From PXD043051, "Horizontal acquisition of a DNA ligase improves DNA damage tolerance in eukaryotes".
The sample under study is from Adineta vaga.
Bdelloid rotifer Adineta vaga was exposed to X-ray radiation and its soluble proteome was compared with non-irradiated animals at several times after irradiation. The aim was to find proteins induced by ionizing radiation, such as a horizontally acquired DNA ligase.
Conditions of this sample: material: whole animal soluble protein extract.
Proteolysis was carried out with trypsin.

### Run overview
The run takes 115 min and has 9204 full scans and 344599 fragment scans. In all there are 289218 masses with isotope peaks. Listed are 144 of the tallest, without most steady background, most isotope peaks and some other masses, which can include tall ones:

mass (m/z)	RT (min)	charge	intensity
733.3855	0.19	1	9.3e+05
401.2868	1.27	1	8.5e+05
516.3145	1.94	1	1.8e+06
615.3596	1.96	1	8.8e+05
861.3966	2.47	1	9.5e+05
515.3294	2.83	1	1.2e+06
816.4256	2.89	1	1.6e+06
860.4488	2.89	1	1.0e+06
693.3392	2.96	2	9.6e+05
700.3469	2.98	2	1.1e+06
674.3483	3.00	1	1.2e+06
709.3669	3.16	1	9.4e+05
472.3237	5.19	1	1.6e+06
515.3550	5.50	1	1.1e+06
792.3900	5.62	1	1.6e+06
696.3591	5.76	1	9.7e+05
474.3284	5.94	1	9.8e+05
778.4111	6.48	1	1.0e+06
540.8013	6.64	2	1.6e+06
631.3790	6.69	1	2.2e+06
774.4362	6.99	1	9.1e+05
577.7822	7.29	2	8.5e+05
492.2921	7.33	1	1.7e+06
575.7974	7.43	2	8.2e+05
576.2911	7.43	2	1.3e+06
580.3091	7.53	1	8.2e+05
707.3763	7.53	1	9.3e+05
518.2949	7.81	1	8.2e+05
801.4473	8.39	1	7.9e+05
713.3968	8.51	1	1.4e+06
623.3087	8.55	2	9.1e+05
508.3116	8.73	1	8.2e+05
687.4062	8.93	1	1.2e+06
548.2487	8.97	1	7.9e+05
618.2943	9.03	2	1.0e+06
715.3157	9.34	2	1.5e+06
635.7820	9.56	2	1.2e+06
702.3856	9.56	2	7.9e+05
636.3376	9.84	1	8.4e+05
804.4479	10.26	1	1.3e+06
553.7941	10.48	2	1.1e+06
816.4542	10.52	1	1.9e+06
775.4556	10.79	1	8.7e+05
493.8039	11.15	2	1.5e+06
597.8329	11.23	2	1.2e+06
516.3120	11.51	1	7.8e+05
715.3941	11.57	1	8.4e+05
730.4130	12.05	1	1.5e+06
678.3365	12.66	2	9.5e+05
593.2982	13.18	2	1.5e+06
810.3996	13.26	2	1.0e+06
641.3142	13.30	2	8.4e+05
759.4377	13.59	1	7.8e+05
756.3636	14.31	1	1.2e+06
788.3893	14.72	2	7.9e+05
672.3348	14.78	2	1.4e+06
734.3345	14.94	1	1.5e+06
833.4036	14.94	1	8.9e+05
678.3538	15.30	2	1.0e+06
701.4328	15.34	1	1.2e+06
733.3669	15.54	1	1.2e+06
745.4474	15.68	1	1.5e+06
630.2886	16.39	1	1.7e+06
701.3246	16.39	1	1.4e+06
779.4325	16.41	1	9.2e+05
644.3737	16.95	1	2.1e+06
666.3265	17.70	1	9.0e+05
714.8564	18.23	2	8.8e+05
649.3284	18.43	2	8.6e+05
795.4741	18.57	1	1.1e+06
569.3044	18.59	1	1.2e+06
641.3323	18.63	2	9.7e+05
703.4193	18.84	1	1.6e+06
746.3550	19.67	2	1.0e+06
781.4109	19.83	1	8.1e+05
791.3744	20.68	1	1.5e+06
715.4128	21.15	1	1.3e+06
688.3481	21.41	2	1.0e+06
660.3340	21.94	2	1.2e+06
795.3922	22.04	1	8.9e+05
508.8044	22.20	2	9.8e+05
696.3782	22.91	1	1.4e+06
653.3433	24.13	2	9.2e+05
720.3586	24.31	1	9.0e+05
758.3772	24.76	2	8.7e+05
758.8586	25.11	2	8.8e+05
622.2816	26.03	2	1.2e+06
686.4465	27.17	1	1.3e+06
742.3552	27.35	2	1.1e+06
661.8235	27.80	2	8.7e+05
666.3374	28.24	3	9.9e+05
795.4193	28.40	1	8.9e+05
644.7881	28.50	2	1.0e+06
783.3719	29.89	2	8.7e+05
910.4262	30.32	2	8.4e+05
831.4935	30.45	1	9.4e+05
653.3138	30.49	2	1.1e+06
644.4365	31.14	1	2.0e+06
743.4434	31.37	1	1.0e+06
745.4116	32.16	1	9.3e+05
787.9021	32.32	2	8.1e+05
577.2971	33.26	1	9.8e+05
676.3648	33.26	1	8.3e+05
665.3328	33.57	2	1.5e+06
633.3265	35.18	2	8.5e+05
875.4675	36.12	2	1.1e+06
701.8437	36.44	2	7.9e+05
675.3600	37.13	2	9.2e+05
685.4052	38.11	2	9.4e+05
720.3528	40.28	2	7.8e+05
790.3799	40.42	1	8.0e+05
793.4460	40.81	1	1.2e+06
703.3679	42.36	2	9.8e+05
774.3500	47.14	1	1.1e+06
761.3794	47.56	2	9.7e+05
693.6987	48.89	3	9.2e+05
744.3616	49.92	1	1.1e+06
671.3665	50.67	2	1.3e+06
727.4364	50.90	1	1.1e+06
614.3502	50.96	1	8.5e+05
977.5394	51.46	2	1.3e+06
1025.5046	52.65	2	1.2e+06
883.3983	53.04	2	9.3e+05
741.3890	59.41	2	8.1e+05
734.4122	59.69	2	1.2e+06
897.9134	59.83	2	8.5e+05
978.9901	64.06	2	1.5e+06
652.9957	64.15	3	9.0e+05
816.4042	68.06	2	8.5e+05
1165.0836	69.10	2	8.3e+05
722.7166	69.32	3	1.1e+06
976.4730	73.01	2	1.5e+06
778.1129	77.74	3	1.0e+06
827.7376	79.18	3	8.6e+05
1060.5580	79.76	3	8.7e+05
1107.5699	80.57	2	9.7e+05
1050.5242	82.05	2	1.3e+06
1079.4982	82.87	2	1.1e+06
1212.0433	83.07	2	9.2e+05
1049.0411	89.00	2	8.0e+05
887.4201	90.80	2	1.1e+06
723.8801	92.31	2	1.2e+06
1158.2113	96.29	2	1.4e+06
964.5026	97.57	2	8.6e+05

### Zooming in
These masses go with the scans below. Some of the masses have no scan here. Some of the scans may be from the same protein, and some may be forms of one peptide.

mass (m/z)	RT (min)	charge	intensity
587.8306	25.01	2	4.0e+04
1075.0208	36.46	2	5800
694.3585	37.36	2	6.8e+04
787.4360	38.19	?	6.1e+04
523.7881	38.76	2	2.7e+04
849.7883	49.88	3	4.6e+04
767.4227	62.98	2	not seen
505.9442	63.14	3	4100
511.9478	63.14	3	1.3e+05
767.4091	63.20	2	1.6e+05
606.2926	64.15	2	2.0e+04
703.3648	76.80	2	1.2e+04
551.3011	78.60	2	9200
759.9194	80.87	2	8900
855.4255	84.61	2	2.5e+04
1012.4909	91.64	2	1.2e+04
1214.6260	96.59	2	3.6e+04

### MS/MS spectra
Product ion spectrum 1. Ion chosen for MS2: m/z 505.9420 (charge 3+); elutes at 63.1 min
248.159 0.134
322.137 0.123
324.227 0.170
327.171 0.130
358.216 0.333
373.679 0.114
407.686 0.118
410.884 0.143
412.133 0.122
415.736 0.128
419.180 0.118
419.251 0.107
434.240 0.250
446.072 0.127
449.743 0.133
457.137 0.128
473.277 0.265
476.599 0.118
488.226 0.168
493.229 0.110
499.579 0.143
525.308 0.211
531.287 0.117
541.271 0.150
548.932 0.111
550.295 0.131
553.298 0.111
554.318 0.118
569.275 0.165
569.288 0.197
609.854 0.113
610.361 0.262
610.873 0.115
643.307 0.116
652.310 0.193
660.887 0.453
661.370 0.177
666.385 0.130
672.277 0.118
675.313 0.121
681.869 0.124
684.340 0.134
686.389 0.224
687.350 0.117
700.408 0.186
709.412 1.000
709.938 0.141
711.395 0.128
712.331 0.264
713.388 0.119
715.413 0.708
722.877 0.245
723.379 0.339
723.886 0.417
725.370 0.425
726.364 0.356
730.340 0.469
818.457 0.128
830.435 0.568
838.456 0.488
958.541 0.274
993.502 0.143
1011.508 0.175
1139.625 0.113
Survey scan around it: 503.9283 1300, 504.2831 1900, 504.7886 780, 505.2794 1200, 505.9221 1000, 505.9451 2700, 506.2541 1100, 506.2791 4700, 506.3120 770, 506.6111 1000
What each peak is:
248.159 → y2+
434.240 → y3+
715.413 → y6+
358.216 → y6++
830.435 → y7+
958.541 → y8+
553.298 → y9++
609.854 → y10++
686.389 → b6+
449.743 → b8++
Best match: VS[Dehydrated]ELFKDPIAWTK (0.55); VSE[Dehydrated]LFKDPIAWTK (0.35)
Source protein: Alpha-1,4 glucan phosphorylase (EDS130_LOCUS19911, A0A814AX13, Adineta ricciae)

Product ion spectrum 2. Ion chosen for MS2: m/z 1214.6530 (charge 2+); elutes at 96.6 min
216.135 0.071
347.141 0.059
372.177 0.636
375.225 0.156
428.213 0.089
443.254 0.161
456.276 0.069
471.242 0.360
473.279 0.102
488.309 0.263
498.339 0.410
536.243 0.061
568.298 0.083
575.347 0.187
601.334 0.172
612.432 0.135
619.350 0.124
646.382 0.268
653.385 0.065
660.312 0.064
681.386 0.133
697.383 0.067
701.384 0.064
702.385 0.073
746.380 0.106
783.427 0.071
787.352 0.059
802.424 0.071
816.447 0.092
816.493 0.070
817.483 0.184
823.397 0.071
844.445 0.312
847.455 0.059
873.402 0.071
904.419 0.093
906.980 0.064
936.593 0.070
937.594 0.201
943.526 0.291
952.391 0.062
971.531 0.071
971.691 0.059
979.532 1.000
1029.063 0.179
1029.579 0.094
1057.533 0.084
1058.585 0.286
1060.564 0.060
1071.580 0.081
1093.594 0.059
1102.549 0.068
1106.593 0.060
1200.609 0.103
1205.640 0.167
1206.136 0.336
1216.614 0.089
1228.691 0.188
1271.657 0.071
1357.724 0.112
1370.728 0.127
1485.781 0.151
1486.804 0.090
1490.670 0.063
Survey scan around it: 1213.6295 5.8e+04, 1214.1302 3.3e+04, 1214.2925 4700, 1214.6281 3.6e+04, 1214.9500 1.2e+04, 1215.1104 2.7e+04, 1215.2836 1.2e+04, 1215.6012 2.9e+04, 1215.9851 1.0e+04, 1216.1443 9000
What each peak is:
375.225 → y3+
488.309 → y4+
575.347 → y5+
646.382 → y6+
816.493 → y8+
1058.585 → y10+
1228.691 → y12+
1357.724 → y13+
1485.781 → y14+
979.532 → y18++
1029.063 → y19++
1093.594 → y20++
372.177 → b3+
471.242 → b4+
568.298 → b5+
681.386 → b6+
844.445 → b7+
943.526 → b8+
1071.580 → b9+
1200.609 → b10+
1271.657 → b11+
1370.728 → b12+
443.254 → a4+
653.385 → a6+
816.447 → a7+
1205.640 → parent-H2O++
1206.136 → parent-NH3++
428.213 → internal-VQEA
473.279 → internal-VPLY
601.334 → internal-PLYVQ
Best match: LEEVPLYVQEAVNQGLASLVEK (0.99)
Source protein: Prohormone-4 (EDS130_LOCUS4239, A0A813S1H7, Adineta ricciae)

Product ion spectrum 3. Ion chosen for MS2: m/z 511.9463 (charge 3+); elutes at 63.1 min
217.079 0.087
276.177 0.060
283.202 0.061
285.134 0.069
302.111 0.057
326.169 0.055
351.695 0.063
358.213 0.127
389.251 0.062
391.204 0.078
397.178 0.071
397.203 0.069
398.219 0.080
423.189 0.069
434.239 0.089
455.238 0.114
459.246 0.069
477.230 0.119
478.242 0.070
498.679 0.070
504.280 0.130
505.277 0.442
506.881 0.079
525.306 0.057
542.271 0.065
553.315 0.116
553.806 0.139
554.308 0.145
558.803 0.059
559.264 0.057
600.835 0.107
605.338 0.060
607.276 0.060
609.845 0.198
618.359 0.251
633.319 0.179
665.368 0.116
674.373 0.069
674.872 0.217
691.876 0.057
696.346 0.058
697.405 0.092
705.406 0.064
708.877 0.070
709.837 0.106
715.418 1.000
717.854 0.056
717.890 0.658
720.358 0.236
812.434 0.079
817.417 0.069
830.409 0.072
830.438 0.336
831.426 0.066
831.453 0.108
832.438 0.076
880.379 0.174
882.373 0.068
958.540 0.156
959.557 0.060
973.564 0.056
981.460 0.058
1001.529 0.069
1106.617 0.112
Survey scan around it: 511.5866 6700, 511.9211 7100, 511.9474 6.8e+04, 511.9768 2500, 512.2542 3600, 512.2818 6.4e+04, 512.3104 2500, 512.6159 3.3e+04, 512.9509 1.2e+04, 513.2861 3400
What each peak is:
434.239 → y3+
505.277 → y4+
618.359 → y5+
715.418 → y6+
358.213 → y6++
830.438 → y7+
958.540 → y8+
553.315 → y9++
609.845 → y10++
674.373 → y11++
717.890 → y12++
697.405 → y6-H2O+
812.434 → y7-H2O+
600.835 → y10-H2O++
665.368 → y11-H2O++
708.877 → y12-H2O++
504.280 → internal-LFKD
Best match: VSELFKDPIAWTK (0.99)
Source protein: Alpha-1,4 glucan phosphorylase (EDS130_LOCUS19911, A0A814AX13, Adineta ricciae)

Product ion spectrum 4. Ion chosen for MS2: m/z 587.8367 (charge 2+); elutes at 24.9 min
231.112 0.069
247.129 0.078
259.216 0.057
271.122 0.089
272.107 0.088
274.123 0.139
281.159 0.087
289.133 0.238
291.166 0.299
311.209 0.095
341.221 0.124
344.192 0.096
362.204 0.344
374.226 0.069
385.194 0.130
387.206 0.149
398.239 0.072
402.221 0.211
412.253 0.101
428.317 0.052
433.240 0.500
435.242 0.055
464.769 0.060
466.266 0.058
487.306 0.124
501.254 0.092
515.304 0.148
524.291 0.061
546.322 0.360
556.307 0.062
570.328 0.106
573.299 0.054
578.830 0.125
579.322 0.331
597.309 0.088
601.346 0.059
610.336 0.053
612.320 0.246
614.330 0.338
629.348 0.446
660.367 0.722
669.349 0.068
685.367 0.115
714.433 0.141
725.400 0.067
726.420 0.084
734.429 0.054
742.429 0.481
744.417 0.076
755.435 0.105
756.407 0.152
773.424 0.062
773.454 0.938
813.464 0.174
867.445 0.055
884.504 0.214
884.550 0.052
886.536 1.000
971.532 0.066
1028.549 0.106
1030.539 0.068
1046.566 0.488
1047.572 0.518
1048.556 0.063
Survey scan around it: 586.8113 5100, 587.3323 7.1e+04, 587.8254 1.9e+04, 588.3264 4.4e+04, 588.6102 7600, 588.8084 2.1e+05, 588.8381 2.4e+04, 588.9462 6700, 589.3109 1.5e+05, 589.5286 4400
What each peak is:
291.166 → y3+
362.204 → y4+
433.240 → y5+
546.322 → y6+
660.367 → y7+
773.454 → y8+
886.536 → y9+
1046.566 → y10+
289.133 → b2+
402.221 → b3+
515.304 → b4+
629.348 → b5+
742.429 → b6+
813.464 → b7+
884.504 → b8+
971.532 → b9+
1028.549 → b10+
344.192 → y4-H2O+
755.435 → y8-H2O+
271.122 → b2-H2O+
272.107 → b2-NH3+
385.194 → b3-NH3+
612.320 → b5-NH3+
725.400 → b6-NH3+
374.226 → a3+
487.306 → a4+
601.346 → a5+
714.433 → a6+
578.830 → parent-H2O++
579.322 → parent-NH3++
274.123 → internal-C[Carbamidomethyl]I
341.221 → internal-ILN
387.206 → internal-C[Carbamidomethyl]IL
412.253 → internal-LNIA
1047.572 → y10+ M+1
Best match: KC[Carbamidomethyl]ILNIAASGK (0.50); KC[Carbamidomethyl]LLNIAASGK (0.50)
Source protein: Alpha-1,4 glucan phosphorylase (EDS130_LOCUS19911, A0A814AX13, Adineta ricciae)

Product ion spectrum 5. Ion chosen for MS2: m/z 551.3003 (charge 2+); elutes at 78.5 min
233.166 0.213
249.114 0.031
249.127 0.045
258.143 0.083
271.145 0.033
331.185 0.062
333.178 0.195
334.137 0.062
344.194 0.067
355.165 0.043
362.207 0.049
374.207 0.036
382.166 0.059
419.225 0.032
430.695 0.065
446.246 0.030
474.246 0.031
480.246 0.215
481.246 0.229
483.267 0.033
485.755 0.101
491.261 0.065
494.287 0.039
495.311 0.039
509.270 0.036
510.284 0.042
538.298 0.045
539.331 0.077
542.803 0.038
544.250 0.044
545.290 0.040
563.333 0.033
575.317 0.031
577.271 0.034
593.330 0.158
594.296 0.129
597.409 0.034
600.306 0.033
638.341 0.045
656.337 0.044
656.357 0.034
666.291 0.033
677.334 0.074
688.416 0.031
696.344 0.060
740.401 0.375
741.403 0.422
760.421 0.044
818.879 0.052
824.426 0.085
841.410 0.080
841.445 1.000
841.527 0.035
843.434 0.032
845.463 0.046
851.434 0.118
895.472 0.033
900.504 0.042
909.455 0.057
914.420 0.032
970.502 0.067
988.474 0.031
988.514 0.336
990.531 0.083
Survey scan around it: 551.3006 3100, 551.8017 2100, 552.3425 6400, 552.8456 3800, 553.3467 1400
What each peak is:
333.178 → y3+
480.246 → y4+
593.330 → y5+
740.401 → y6+
841.445 → y7+
988.514 → y8+
362.207 → b3+
509.270 → b4+
258.143 → y2-H2O+
575.317 → y5-H2O+
824.426 → y7-NH3+
970.502 → y8-H2O+
485.755 → y8-H2O++
344.194 → b3-H2O+
491.261 → b4-H2O+
233.166 → a2+
334.137 → internal-FGE
Best match: LFTFLFGEK (0.99)
Source protein: Prohormone-4 (EDS130_LOCUS4239, A0A813S1H7, Adineta ricciae)

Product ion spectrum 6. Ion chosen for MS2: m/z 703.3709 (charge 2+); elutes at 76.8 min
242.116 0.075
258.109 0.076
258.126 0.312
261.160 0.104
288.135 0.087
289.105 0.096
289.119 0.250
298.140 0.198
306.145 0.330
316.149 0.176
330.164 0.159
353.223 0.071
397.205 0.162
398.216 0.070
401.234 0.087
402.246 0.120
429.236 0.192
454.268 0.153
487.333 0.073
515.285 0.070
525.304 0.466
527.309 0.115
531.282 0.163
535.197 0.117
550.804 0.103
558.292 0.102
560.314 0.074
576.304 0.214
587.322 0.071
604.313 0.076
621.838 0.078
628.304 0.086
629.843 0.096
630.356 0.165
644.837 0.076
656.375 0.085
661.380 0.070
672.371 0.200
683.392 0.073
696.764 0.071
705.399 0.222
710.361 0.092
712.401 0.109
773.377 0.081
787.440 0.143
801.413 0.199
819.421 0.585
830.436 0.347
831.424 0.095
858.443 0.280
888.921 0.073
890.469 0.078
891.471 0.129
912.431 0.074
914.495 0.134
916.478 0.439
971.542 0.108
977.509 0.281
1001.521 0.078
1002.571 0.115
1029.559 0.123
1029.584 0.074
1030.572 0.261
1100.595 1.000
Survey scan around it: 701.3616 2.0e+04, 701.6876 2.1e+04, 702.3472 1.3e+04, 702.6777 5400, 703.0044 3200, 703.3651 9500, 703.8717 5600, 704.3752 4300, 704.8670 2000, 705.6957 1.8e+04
Compared with scan 3, this peptide measures about 128.09 Da lighter. Moved by the same mass: scan 3's y3+ to 306.145 (y2+ here), y6+ to 587.322 (y5+ here), y8+ to 830.436 (y7+ here).
What each peak is:
306.145 → y2+
587.322 → y5+
830.436 → y7+
977.509 → y8+
316.149 → b3+
429.236 → b4+
576.304 → b5+
819.421 → b7+
916.478 → b8+
1029.559 → b9+
515.285 → b9++
1100.595 → b10+
550.804 → b10++
288.135 → y2-H2O+
644.837 → y11-H2O++
298.140 → b3-H2O+
558.292 → b5-H2O+
801.413 → b7-H2O+
258.126 → internal-AW
261.160 → internal-LF
330.164 → internal-SEL
397.205 → internal-DPIA
454.268 → internal-KDPI
Best match: VSELFKDPIAWT (0.99)
Source protein: Alpha-1,4 glucan phosphorylase (EDS130_LOCUS19911, A0A814AX13, Adineta ricciae)

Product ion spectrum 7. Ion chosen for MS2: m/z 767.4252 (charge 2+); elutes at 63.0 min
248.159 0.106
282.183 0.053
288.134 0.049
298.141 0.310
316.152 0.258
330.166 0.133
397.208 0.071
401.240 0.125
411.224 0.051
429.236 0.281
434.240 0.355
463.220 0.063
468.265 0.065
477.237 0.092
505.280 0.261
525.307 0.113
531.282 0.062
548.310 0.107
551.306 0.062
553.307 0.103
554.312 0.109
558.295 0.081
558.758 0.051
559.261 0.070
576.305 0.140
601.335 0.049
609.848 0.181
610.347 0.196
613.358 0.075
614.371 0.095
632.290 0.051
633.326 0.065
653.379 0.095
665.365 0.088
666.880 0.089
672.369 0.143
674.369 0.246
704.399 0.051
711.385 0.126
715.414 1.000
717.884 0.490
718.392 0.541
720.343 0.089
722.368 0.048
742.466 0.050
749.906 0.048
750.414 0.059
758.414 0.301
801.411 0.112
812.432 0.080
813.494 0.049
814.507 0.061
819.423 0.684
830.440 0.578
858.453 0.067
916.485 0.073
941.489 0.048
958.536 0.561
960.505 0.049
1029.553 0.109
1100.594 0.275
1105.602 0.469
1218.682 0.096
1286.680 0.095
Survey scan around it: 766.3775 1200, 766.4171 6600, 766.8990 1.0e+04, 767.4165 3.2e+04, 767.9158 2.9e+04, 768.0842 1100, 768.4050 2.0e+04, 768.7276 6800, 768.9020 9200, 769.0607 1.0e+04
Same neutral mass as scan 3, in a different charge state and at about the same time. The peaks in common include scan 3's y4+, y6+, y7+, y8+, y9++, y10++, y11++ and y12++.
What each peak is:
248.159 → y2+
434.240 → y3+
505.280 → y4+
715.414 → y6+
830.440 → y7+
958.536 → y8+
1105.602 → y9+
553.307 → y9++
1218.682 → y10+
609.848 → y10++
674.369 → y11++
717.884 → y12++
316.152 → b3+
429.236 → b4+
576.305 → b5+
704.399 → b6+
819.423 → b7+
916.485 → b8+
1029.553 → b9+
1100.594 → b10+
1286.680 → b11+
601.335 → y5-NH3+
812.432 → y7-H2O+
665.365 → y11-H2O++
298.141 → b3-H2O+
411.224 → b4-H2O+
558.295 → b5-H2O+
801.411 → b7-H2O+
401.240 → a4+
548.310 → a5+
758.414 → parent-H2O++
282.183 → internal-PIA
288.134 → internal-WT
330.166 → internal-SEL
397.208 → internal-DPIA
477.237 → internal-SELF
610.347 → y10++ M+1
718.392 → y12++ M+1
Best match: VSELFKDPIAWTK (0.99)
Source protein: Alpha-1,4 glucan phosphorylase (EDS130_LOCUS19911, A0A814AX13, Adineta ricciae)

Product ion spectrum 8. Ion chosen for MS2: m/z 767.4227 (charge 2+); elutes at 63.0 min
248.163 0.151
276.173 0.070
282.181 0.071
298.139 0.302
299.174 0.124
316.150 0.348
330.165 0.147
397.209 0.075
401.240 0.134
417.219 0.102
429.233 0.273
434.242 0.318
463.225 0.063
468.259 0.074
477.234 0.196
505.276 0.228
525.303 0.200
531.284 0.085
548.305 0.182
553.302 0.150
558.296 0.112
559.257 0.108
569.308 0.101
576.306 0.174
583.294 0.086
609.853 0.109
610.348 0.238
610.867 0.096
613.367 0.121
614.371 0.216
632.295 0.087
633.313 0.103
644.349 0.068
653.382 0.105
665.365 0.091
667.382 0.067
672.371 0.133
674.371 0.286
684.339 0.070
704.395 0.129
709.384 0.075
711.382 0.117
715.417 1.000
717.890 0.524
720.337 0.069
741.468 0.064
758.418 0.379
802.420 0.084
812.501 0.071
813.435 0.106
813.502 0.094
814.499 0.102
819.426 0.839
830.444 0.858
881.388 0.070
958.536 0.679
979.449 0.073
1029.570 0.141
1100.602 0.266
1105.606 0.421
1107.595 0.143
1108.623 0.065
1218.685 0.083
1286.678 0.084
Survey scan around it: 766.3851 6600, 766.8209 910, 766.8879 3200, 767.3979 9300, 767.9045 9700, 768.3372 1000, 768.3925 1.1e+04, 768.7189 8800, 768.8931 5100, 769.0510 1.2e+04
The same precursor as scan 7 and at about the same time. Shared peaks include that scan's y7+, y8+, y9+, y9++, y10+, y10++, y11++ and y12++.
What each peak is:
248.163 → y2+
434.242 → y3+
505.276 → y4+
715.417 → y6+
830.444 → y7+
958.536 → y8+
1105.606 → y9+
553.302 → y9++
1218.685 → y10+
609.853 → y10++
674.371 → y11++
717.890 → y12++
316.150 → b3+
429.233 → b4+
576.306 → b5+
704.395 → b6+
819.426 → b7+
1029.570 → b9+
1100.602 → b10+
1286.678 → b11+
417.219 → y3-NH3+
665.365 → y11-H2O++
709.384 → y12-NH3++
298.139 → b3-H2O+
558.296 → b5-H2O+
401.240 → a4+
548.305 → a5+
758.418 → parent-H2O++
276.173 → internal-FK
282.181 → internal-PIA
330.165 → internal-SEL
397.209 → internal-DPIA
468.259 → internal-PIAW
477.234 → internal-SELF
569.308 → internal-PIAWT
Best match: VSELFKDPIAWTK (0.99)
Source protein: Alpha-1,4 glucan phosphorylase (EDS130_LOCUS19911, A0A814AX13, Adineta ricciae)

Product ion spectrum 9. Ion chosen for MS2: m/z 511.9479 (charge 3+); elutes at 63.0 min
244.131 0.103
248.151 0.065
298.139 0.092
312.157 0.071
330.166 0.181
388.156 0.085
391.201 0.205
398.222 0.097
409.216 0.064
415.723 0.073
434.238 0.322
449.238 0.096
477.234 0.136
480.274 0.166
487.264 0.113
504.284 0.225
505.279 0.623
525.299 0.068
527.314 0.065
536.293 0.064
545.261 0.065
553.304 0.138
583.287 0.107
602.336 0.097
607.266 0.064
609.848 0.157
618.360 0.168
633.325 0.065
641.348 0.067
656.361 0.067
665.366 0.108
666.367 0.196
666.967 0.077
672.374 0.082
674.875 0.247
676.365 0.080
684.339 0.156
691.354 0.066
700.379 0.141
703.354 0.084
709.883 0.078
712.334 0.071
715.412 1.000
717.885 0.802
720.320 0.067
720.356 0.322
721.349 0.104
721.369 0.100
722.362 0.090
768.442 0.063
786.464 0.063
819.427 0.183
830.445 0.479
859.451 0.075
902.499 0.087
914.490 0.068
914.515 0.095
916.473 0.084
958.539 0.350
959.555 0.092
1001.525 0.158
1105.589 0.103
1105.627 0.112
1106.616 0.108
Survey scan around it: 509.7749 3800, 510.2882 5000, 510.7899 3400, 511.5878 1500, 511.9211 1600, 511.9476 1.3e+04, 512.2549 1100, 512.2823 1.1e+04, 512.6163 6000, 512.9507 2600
Same precursor as scan 3 and at about the same time. Shared peaks include scan 3's y4+, y5+, y6+, y7+, y8+, y9++, y10++ and y12++.
What each peak is:
434.238 → y3+
505.279 → y4+
618.360 → y5+
715.412 → y6+
830.445 → y7+
415.723 → y7++
958.539 → y8+
1105.589 → y9+
553.304 → y9++
609.848 → y10++
717.885 → y12++
819.427 → b7+
916.473 → b8+
487.264 → y4-H2O+
665.366 → y11-H2O++
298.139 → b3-H2O+
244.131 → internal-KD
312.157 → internal-SEL-H2O
330.166 → internal-SEL
477.234 → internal-SELF
504.284 → internal-LFKD
Best match: VSELFKDPIAWTK (0.99)
Source protein: Alpha-1,4 glucan phosphorylase (EDS130_LOCUS19911, A0A814AX13, Adineta ricciae)

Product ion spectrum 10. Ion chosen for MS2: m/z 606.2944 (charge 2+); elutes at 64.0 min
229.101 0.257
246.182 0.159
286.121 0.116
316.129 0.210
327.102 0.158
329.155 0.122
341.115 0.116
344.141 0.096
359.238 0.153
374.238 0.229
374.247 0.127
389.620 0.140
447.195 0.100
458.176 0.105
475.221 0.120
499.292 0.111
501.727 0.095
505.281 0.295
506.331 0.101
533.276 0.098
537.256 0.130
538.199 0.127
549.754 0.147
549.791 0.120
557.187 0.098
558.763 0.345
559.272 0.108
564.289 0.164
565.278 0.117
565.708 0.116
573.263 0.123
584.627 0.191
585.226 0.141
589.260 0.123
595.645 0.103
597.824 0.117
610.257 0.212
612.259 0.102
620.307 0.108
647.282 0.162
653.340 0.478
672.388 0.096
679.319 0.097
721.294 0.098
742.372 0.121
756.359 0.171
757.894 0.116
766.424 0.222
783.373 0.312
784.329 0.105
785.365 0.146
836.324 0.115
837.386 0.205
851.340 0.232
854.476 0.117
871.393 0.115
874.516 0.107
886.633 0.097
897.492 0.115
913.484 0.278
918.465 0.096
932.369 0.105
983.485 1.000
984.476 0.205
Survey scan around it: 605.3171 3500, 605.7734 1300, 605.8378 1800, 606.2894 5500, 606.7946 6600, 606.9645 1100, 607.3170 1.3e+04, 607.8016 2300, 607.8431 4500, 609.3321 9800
What each peak is:
246.182 → y2+
374.238 → y3+
505.281 → y4+
620.307 → y5+
783.373 → y6+
983.485 → y8+
229.101 → b2+
316.129 → b3+
538.199 → internal-YDMQ
Best match: PMSIYDMQVK (0.50); PMSLYDMQVK (0.50)
Source protein: Alpha-1,4 glucan phosphorylase (EDS130_LOCUS19911, A0A814AX13, Adineta ricciae)

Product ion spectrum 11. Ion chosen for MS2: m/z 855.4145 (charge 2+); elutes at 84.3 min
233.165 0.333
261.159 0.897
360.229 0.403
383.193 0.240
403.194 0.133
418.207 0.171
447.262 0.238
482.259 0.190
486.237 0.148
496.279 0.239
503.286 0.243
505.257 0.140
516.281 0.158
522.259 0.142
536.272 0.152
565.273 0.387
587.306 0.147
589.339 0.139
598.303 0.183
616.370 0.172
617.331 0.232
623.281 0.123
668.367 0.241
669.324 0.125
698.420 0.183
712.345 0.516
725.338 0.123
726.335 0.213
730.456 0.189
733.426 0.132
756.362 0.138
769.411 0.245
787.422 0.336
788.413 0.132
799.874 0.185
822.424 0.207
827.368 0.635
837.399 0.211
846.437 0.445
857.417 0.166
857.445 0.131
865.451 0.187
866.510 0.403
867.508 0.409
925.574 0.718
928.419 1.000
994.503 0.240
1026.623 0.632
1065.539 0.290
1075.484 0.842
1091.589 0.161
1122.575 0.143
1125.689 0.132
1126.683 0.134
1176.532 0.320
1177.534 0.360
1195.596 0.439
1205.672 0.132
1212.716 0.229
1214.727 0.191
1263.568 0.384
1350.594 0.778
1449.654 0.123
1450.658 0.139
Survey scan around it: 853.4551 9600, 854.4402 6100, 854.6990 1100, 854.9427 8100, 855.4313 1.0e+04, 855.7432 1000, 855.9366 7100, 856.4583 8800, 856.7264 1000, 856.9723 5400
What each peak is:
418.207 → y3+
565.273 → y4+
712.345 → y5+
827.368 → y6+
928.419 → y7+
1075.484 → y8+
1176.532 → y9+
1263.568 → y10+
1350.594 → y11+
1449.654 → y12+
725.338 → y12++
261.159 → b2+
360.229 → b3+
447.262 → b4+
623.281 → y10-H2O++
516.281 → b5-H2O+
617.331 → b6-H2O+
865.451 → b8-H2O+
233.165 → a2+
1177.534 → y9+ M+1
1450.658 → y12+ M+1
Best match: IFVSSTFTDFFNER (0.99)
Source protein: Uncharacterized protein (IZO911_LOCUS5412, A0A813QX92, Adineta steineri)

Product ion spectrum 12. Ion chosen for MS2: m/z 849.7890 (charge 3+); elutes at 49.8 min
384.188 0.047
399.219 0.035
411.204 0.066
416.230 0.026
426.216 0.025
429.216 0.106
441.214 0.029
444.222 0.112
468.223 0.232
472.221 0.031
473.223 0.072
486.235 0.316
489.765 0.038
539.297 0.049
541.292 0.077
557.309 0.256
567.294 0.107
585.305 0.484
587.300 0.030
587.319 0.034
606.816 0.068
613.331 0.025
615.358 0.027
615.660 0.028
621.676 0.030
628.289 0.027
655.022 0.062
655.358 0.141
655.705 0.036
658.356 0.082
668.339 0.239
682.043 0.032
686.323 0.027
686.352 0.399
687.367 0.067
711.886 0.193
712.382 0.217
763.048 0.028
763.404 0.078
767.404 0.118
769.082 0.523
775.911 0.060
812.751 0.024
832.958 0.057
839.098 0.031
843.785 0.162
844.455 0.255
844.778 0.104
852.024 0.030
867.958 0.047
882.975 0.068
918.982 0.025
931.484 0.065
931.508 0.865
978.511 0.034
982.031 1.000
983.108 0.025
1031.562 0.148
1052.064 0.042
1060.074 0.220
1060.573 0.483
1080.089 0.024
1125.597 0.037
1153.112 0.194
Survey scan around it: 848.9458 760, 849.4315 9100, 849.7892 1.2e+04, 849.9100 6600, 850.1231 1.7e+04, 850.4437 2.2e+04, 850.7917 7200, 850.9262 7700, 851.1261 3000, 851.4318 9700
What each peak is: none
Best match: none found

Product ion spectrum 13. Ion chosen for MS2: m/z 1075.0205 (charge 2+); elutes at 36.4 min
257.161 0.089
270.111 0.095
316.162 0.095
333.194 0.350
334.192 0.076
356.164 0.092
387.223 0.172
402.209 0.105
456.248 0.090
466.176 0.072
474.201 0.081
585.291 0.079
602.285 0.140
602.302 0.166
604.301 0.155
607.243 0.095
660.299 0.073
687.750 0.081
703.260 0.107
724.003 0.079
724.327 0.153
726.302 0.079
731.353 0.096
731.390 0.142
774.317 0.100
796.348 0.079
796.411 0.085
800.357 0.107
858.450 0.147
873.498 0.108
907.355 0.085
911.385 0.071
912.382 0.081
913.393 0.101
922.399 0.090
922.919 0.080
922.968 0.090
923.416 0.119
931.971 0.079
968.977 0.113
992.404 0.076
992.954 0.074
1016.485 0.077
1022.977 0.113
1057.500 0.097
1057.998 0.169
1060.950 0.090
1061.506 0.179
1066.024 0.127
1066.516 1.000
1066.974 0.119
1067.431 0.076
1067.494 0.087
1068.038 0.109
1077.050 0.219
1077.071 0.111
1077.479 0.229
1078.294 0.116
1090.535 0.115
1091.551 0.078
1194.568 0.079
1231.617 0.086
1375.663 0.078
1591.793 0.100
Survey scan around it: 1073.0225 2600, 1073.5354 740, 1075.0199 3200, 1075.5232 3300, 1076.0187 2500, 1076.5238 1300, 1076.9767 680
What each peak is: none
Best match: not identified

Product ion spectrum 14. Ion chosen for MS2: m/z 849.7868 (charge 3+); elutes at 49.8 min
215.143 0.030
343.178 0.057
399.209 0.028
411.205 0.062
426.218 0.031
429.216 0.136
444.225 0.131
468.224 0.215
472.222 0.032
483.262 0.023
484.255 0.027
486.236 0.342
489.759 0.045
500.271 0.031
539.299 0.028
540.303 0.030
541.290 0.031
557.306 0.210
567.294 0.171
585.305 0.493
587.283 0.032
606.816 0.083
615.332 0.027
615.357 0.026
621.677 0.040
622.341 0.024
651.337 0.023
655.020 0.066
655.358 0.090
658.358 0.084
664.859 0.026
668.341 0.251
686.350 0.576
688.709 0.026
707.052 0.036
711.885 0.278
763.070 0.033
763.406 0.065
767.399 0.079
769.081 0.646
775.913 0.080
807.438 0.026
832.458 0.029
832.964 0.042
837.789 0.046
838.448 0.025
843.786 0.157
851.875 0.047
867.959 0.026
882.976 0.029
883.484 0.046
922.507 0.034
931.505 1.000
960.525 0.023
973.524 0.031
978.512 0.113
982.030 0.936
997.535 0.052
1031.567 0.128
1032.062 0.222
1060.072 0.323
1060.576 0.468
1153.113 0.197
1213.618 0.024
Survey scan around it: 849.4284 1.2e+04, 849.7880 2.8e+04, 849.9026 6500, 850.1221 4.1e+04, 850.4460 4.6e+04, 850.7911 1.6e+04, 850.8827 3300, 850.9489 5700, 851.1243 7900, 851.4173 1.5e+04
What each peak is:
615.357 → y6+
978.512 → y9+
489.759 → y9++
606.816 → y11++
711.885 → y13++
775.913 → y14++
832.458 → y15++
882.976 → y16++
931.505 → y17++
587.283 → b5+
686.350 → b6+
997.535 → b9+
767.399 → y14-NH3++
922.507 → y17-H2O++
668.341 → b6-H2O+
658.358 → a6+
843.786 → parent-H2O+++
832.964 → y15++ M+1
883.484 → y16++ M+1
Best match: DIW[Oxidation]GVVPTLQPLPHPHEGRPGTK (0.30)
Source protein: Alpha-1,4 glucan phosphorylase (EDS130_LOCUS19911, A0A814AX13, Adineta ricciae), if the peptide is right

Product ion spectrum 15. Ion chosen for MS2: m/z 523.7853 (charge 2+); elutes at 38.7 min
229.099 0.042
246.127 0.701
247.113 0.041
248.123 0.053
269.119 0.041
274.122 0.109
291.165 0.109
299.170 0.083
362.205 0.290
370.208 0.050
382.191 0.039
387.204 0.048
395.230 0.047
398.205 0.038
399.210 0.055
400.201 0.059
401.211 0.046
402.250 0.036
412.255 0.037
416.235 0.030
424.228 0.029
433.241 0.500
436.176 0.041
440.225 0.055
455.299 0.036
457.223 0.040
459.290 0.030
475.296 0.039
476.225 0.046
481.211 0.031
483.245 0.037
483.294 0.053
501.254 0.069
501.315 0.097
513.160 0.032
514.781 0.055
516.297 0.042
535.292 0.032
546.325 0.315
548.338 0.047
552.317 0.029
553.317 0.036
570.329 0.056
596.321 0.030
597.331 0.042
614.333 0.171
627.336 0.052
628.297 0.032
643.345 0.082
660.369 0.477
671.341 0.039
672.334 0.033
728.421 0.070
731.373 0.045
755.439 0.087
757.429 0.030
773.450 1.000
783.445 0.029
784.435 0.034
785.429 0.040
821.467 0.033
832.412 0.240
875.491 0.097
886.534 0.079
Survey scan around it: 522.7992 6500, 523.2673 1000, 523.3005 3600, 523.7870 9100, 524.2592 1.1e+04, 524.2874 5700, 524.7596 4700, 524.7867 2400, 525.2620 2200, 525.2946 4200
What each peak is:
291.165 → y3+
362.205 → y4+
433.241 → y5+
546.325 → y6+
660.369 → y7+
773.450 → y8+
886.534 → y9+
274.122 → b2+
387.204 → b3+
501.254 → b4+
614.333 → b5+
643.345 → y7-NH3+
755.439 → y8-H2O+
483.245 → b4-H2O+
596.321 → b5-H2O+
246.127 → a2+
514.781 → parent-H2O++
299.170 → internal-NIA
370.208 → internal-NIAA
412.255 → internal-LNIA
Best match: C[Carbamidomethyl]ILNIAASGK (0.50); C[Carbamidomethyl]LLNIAASGK (0.50)
Source protein: Alpha-1,4 glucan phosphorylase (EDS130_LOCUS19911, A0A814AX13, Adineta ricciae)

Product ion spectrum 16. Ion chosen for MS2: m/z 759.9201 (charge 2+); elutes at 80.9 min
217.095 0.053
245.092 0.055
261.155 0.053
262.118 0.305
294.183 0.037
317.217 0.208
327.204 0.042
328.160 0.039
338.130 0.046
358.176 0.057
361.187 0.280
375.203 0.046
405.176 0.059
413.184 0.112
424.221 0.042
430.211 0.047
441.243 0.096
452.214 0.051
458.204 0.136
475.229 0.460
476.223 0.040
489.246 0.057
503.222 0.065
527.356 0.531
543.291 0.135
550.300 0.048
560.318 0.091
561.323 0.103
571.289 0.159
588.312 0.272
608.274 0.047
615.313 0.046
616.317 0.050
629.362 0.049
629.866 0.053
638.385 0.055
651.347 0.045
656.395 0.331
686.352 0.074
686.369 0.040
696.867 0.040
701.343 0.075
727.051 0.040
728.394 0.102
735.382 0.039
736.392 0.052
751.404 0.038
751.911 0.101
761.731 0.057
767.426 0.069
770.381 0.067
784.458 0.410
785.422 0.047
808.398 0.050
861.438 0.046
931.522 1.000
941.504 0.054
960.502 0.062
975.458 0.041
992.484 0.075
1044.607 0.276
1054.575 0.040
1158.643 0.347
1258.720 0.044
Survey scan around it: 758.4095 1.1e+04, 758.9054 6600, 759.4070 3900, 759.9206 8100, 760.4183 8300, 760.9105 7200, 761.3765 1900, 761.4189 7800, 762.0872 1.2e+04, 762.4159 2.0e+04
What each peak is:
317.217 → y3+
527.356 → y5+
656.395 → y6+
784.458 → y7+
931.522 → y8+
1044.607 → y9+
1158.643 → y10+
629.362 → y11++
262.118 → b2+
361.187 → b3+
475.229 → b4+
588.312 → b5+
735.382 → b6+
992.484 → b8+
638.385 → y6-H2O+
767.426 → y7-NH3+
245.092 → b2-NH3+
458.204 → b4-NH3+
571.289 → b5-NH3+
975.458 → b8-NH3+
560.318 → a5+
751.404 → parent-NH3++
327.204 → internal-VNI
328.160 → internal-NVN
375.203 → internal-NIF
405.176 → internal-FQE
441.243 → internal-NVNI
629.866 → y11++ M+1
Best match: FNVNIFQEPLLGK (0.99)
Source protein: Choline/carnitine acyltransferase domain-containing protein (EDS130_LOCUS23732, A0A814UA24, Adineta ricciae)

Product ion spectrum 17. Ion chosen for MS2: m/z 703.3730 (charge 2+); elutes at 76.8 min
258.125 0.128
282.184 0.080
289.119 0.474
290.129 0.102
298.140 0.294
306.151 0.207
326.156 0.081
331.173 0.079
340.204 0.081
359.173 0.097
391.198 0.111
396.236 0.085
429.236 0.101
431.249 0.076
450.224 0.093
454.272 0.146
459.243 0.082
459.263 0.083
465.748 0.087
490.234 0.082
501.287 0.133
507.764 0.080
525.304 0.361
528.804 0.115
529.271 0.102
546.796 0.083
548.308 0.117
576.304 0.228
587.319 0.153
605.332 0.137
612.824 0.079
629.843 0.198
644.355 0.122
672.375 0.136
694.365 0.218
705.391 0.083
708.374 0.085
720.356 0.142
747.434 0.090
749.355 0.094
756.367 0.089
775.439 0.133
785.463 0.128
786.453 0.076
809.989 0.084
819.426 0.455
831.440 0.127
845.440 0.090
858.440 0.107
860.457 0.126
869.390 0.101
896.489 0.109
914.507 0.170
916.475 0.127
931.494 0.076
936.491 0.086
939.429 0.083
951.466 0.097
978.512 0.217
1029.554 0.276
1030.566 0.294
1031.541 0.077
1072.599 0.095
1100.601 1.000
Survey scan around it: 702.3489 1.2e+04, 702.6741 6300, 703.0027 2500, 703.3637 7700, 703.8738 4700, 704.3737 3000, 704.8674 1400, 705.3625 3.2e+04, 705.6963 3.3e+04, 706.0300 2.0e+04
The same precursor as scan 6 and at about the same time. Recurring here: scan 6's b4+, b5+, b7+, b8+, b9+, b10+ and y5+.
What each peak is:
587.319 → y5+
429.236 → b4+
576.304 → b5+
819.426 → b7+
916.475 → b8+
1029.554 → b9+
1100.601 → b10+
359.173 → y3-H2O+
298.140 → b3-H2O+
450.224 → b8-NH3++
548.308 → a5+
1072.599 → a10+
694.365 → parent-H2O++
282.184 → internal-PIA
391.198 → internal-FKD
1030.566 → b9+ M+1
Best match: VSELFKDPIAWT (0.99)
Source protein: Alpha-1,4 glucan phosphorylase (EDS130_LOCUS19911, A0A814AX13, Adineta ricciae)

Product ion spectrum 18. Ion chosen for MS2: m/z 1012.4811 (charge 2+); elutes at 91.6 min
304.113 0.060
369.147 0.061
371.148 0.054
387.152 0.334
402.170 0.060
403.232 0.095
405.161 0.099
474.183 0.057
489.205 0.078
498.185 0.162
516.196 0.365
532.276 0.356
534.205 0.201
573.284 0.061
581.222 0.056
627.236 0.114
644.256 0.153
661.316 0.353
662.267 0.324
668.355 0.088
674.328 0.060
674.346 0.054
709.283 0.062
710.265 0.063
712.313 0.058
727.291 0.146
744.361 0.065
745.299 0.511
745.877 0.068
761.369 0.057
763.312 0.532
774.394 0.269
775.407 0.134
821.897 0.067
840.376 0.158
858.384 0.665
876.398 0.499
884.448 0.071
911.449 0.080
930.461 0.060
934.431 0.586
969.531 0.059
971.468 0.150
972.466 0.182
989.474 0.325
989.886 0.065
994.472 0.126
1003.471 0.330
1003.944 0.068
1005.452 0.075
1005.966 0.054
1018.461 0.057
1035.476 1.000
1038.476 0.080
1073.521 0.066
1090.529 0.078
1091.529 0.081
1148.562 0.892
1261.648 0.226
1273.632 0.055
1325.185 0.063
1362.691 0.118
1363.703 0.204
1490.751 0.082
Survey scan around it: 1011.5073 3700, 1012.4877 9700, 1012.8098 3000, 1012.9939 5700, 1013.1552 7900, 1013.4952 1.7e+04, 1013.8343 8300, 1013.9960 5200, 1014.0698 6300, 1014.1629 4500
What each peak is:
403.232 → y3+
532.276 → y4+
661.316 → y5+
774.394 → y6+
934.431 → y7+
1035.476 → y8+
1148.562 → y9+
1261.648 → y10+
1362.691 → y11+
1490.751 → y12+
745.877 → y12++
911.449 → y15++
304.113 → b3+
405.161 → b4+
534.205 → b5+
662.267 → b6+
763.312 → b7+
876.398 → b8+
989.474 → b9+
1090.529 → b10+
1018.461 → y8-NH3+
387.152 → b4-H2O+
516.196 → b5-H2O+
644.256 → b6-H2O+
745.299 → b7-H2O+
858.384 → b8-H2O+
971.468 → b9-H2O+
1003.471 → parent-H2O++
972.466 → b9-H2O+ M+1
1091.529 → b10+ M+1
Best match: DSTTEQTILTC[Carbamidomethyl]LEELDR (0.99)
Source protein: Uncharacterized protein (IZO911_LOCUS5412, A0A813QX92, Adineta steineri)

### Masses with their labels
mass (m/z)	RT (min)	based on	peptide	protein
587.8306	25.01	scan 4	KC[Carbamidomethyl]ILNIAASGK (I or L uncertain)	Alpha-1,4 glucan phosphorylase (A0A814AX13)
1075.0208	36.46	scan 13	not assigned	-
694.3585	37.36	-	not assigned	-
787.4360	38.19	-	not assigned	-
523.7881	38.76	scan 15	C[Carbamidomethyl]ILNIAASGK (I or L uncertain)	Alpha-1,4 glucan phosphorylase (A0A814AX13)
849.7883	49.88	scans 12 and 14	DIW[Oxidation]GVVPTLQPLPHPHEGRPGTK (only a guess)	Alpha-1,4 glucan phosphorylase (A0A814AX13), if the peptide is right
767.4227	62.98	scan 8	VSELFKDPIAWTK	Alpha-1,4 glucan phosphorylase (A0A814AX13)
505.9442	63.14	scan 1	VS[Dehydrated]ELFKDPIAWTK (site uncertain)	Alpha-1,4 glucan phosphorylase (A0A814AX13)
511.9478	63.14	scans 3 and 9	VSELFKDPIAWTK	Alpha-1,4 glucan phosphorylase (A0A814AX13)
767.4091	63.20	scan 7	VSELFKDPIAWTK	Alpha-1,4 glucan phosphorylase (A0A814AX13)
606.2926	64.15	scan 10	PMSIYDMQVK (I or L uncertain)	Alpha-1,4 glucan phosphorylase (A0A814AX13)
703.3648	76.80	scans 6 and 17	VSELFKDPIAWT	Alpha-1,4 glucan phosphorylase (A0A814AX13)
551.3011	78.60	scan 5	LFTFLFGEK	Prohormone-4 (A0A813S1H7)
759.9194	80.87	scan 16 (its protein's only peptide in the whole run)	FNVNIFQEPLLGK	Choline/carnitine acyltransferase domain-containing protein (A0A814UA24) (rests on one peptide)
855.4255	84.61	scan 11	IFVSSTFTDFFNER	Uncharacterized protein (A0A813QX92)
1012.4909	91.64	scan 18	DSTTEQTILTC[Carbamidomethyl]LEELDR	Uncharacterized protein (A0A813QX92)
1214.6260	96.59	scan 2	LEEVPLYVQEAVNQGLASLVEK	Prohormone-4 (A0A813S1H7)

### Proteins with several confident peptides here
- Scans 1, 3, 4, 6, 7, 8, 9, 10, 15 and 17: 5 peptides of Alpha-1,4 glucan phosphorylase (EDS130_LOCUS19911, A0A814AX13, Adineta ricciae). These scans cover residues 565-574 and 795-818 of its 872 residues. Scan 14 may belong here too.
- Scans 2 and 5: 2 peptides of Prohormone-4 (EDS130_LOCUS4239, A0A813S1H7, Adineta ricciae). These scans cover residues 207-215 and 270-291 of its 300 residues.
- Scans 11 and 18: 2 peptides of Uncharacterized protein (IZO911_LOCUS5412, A0A813QX92, Adineta steineri). These scans cover residues 127-140 and 174-190 of its 587 residues.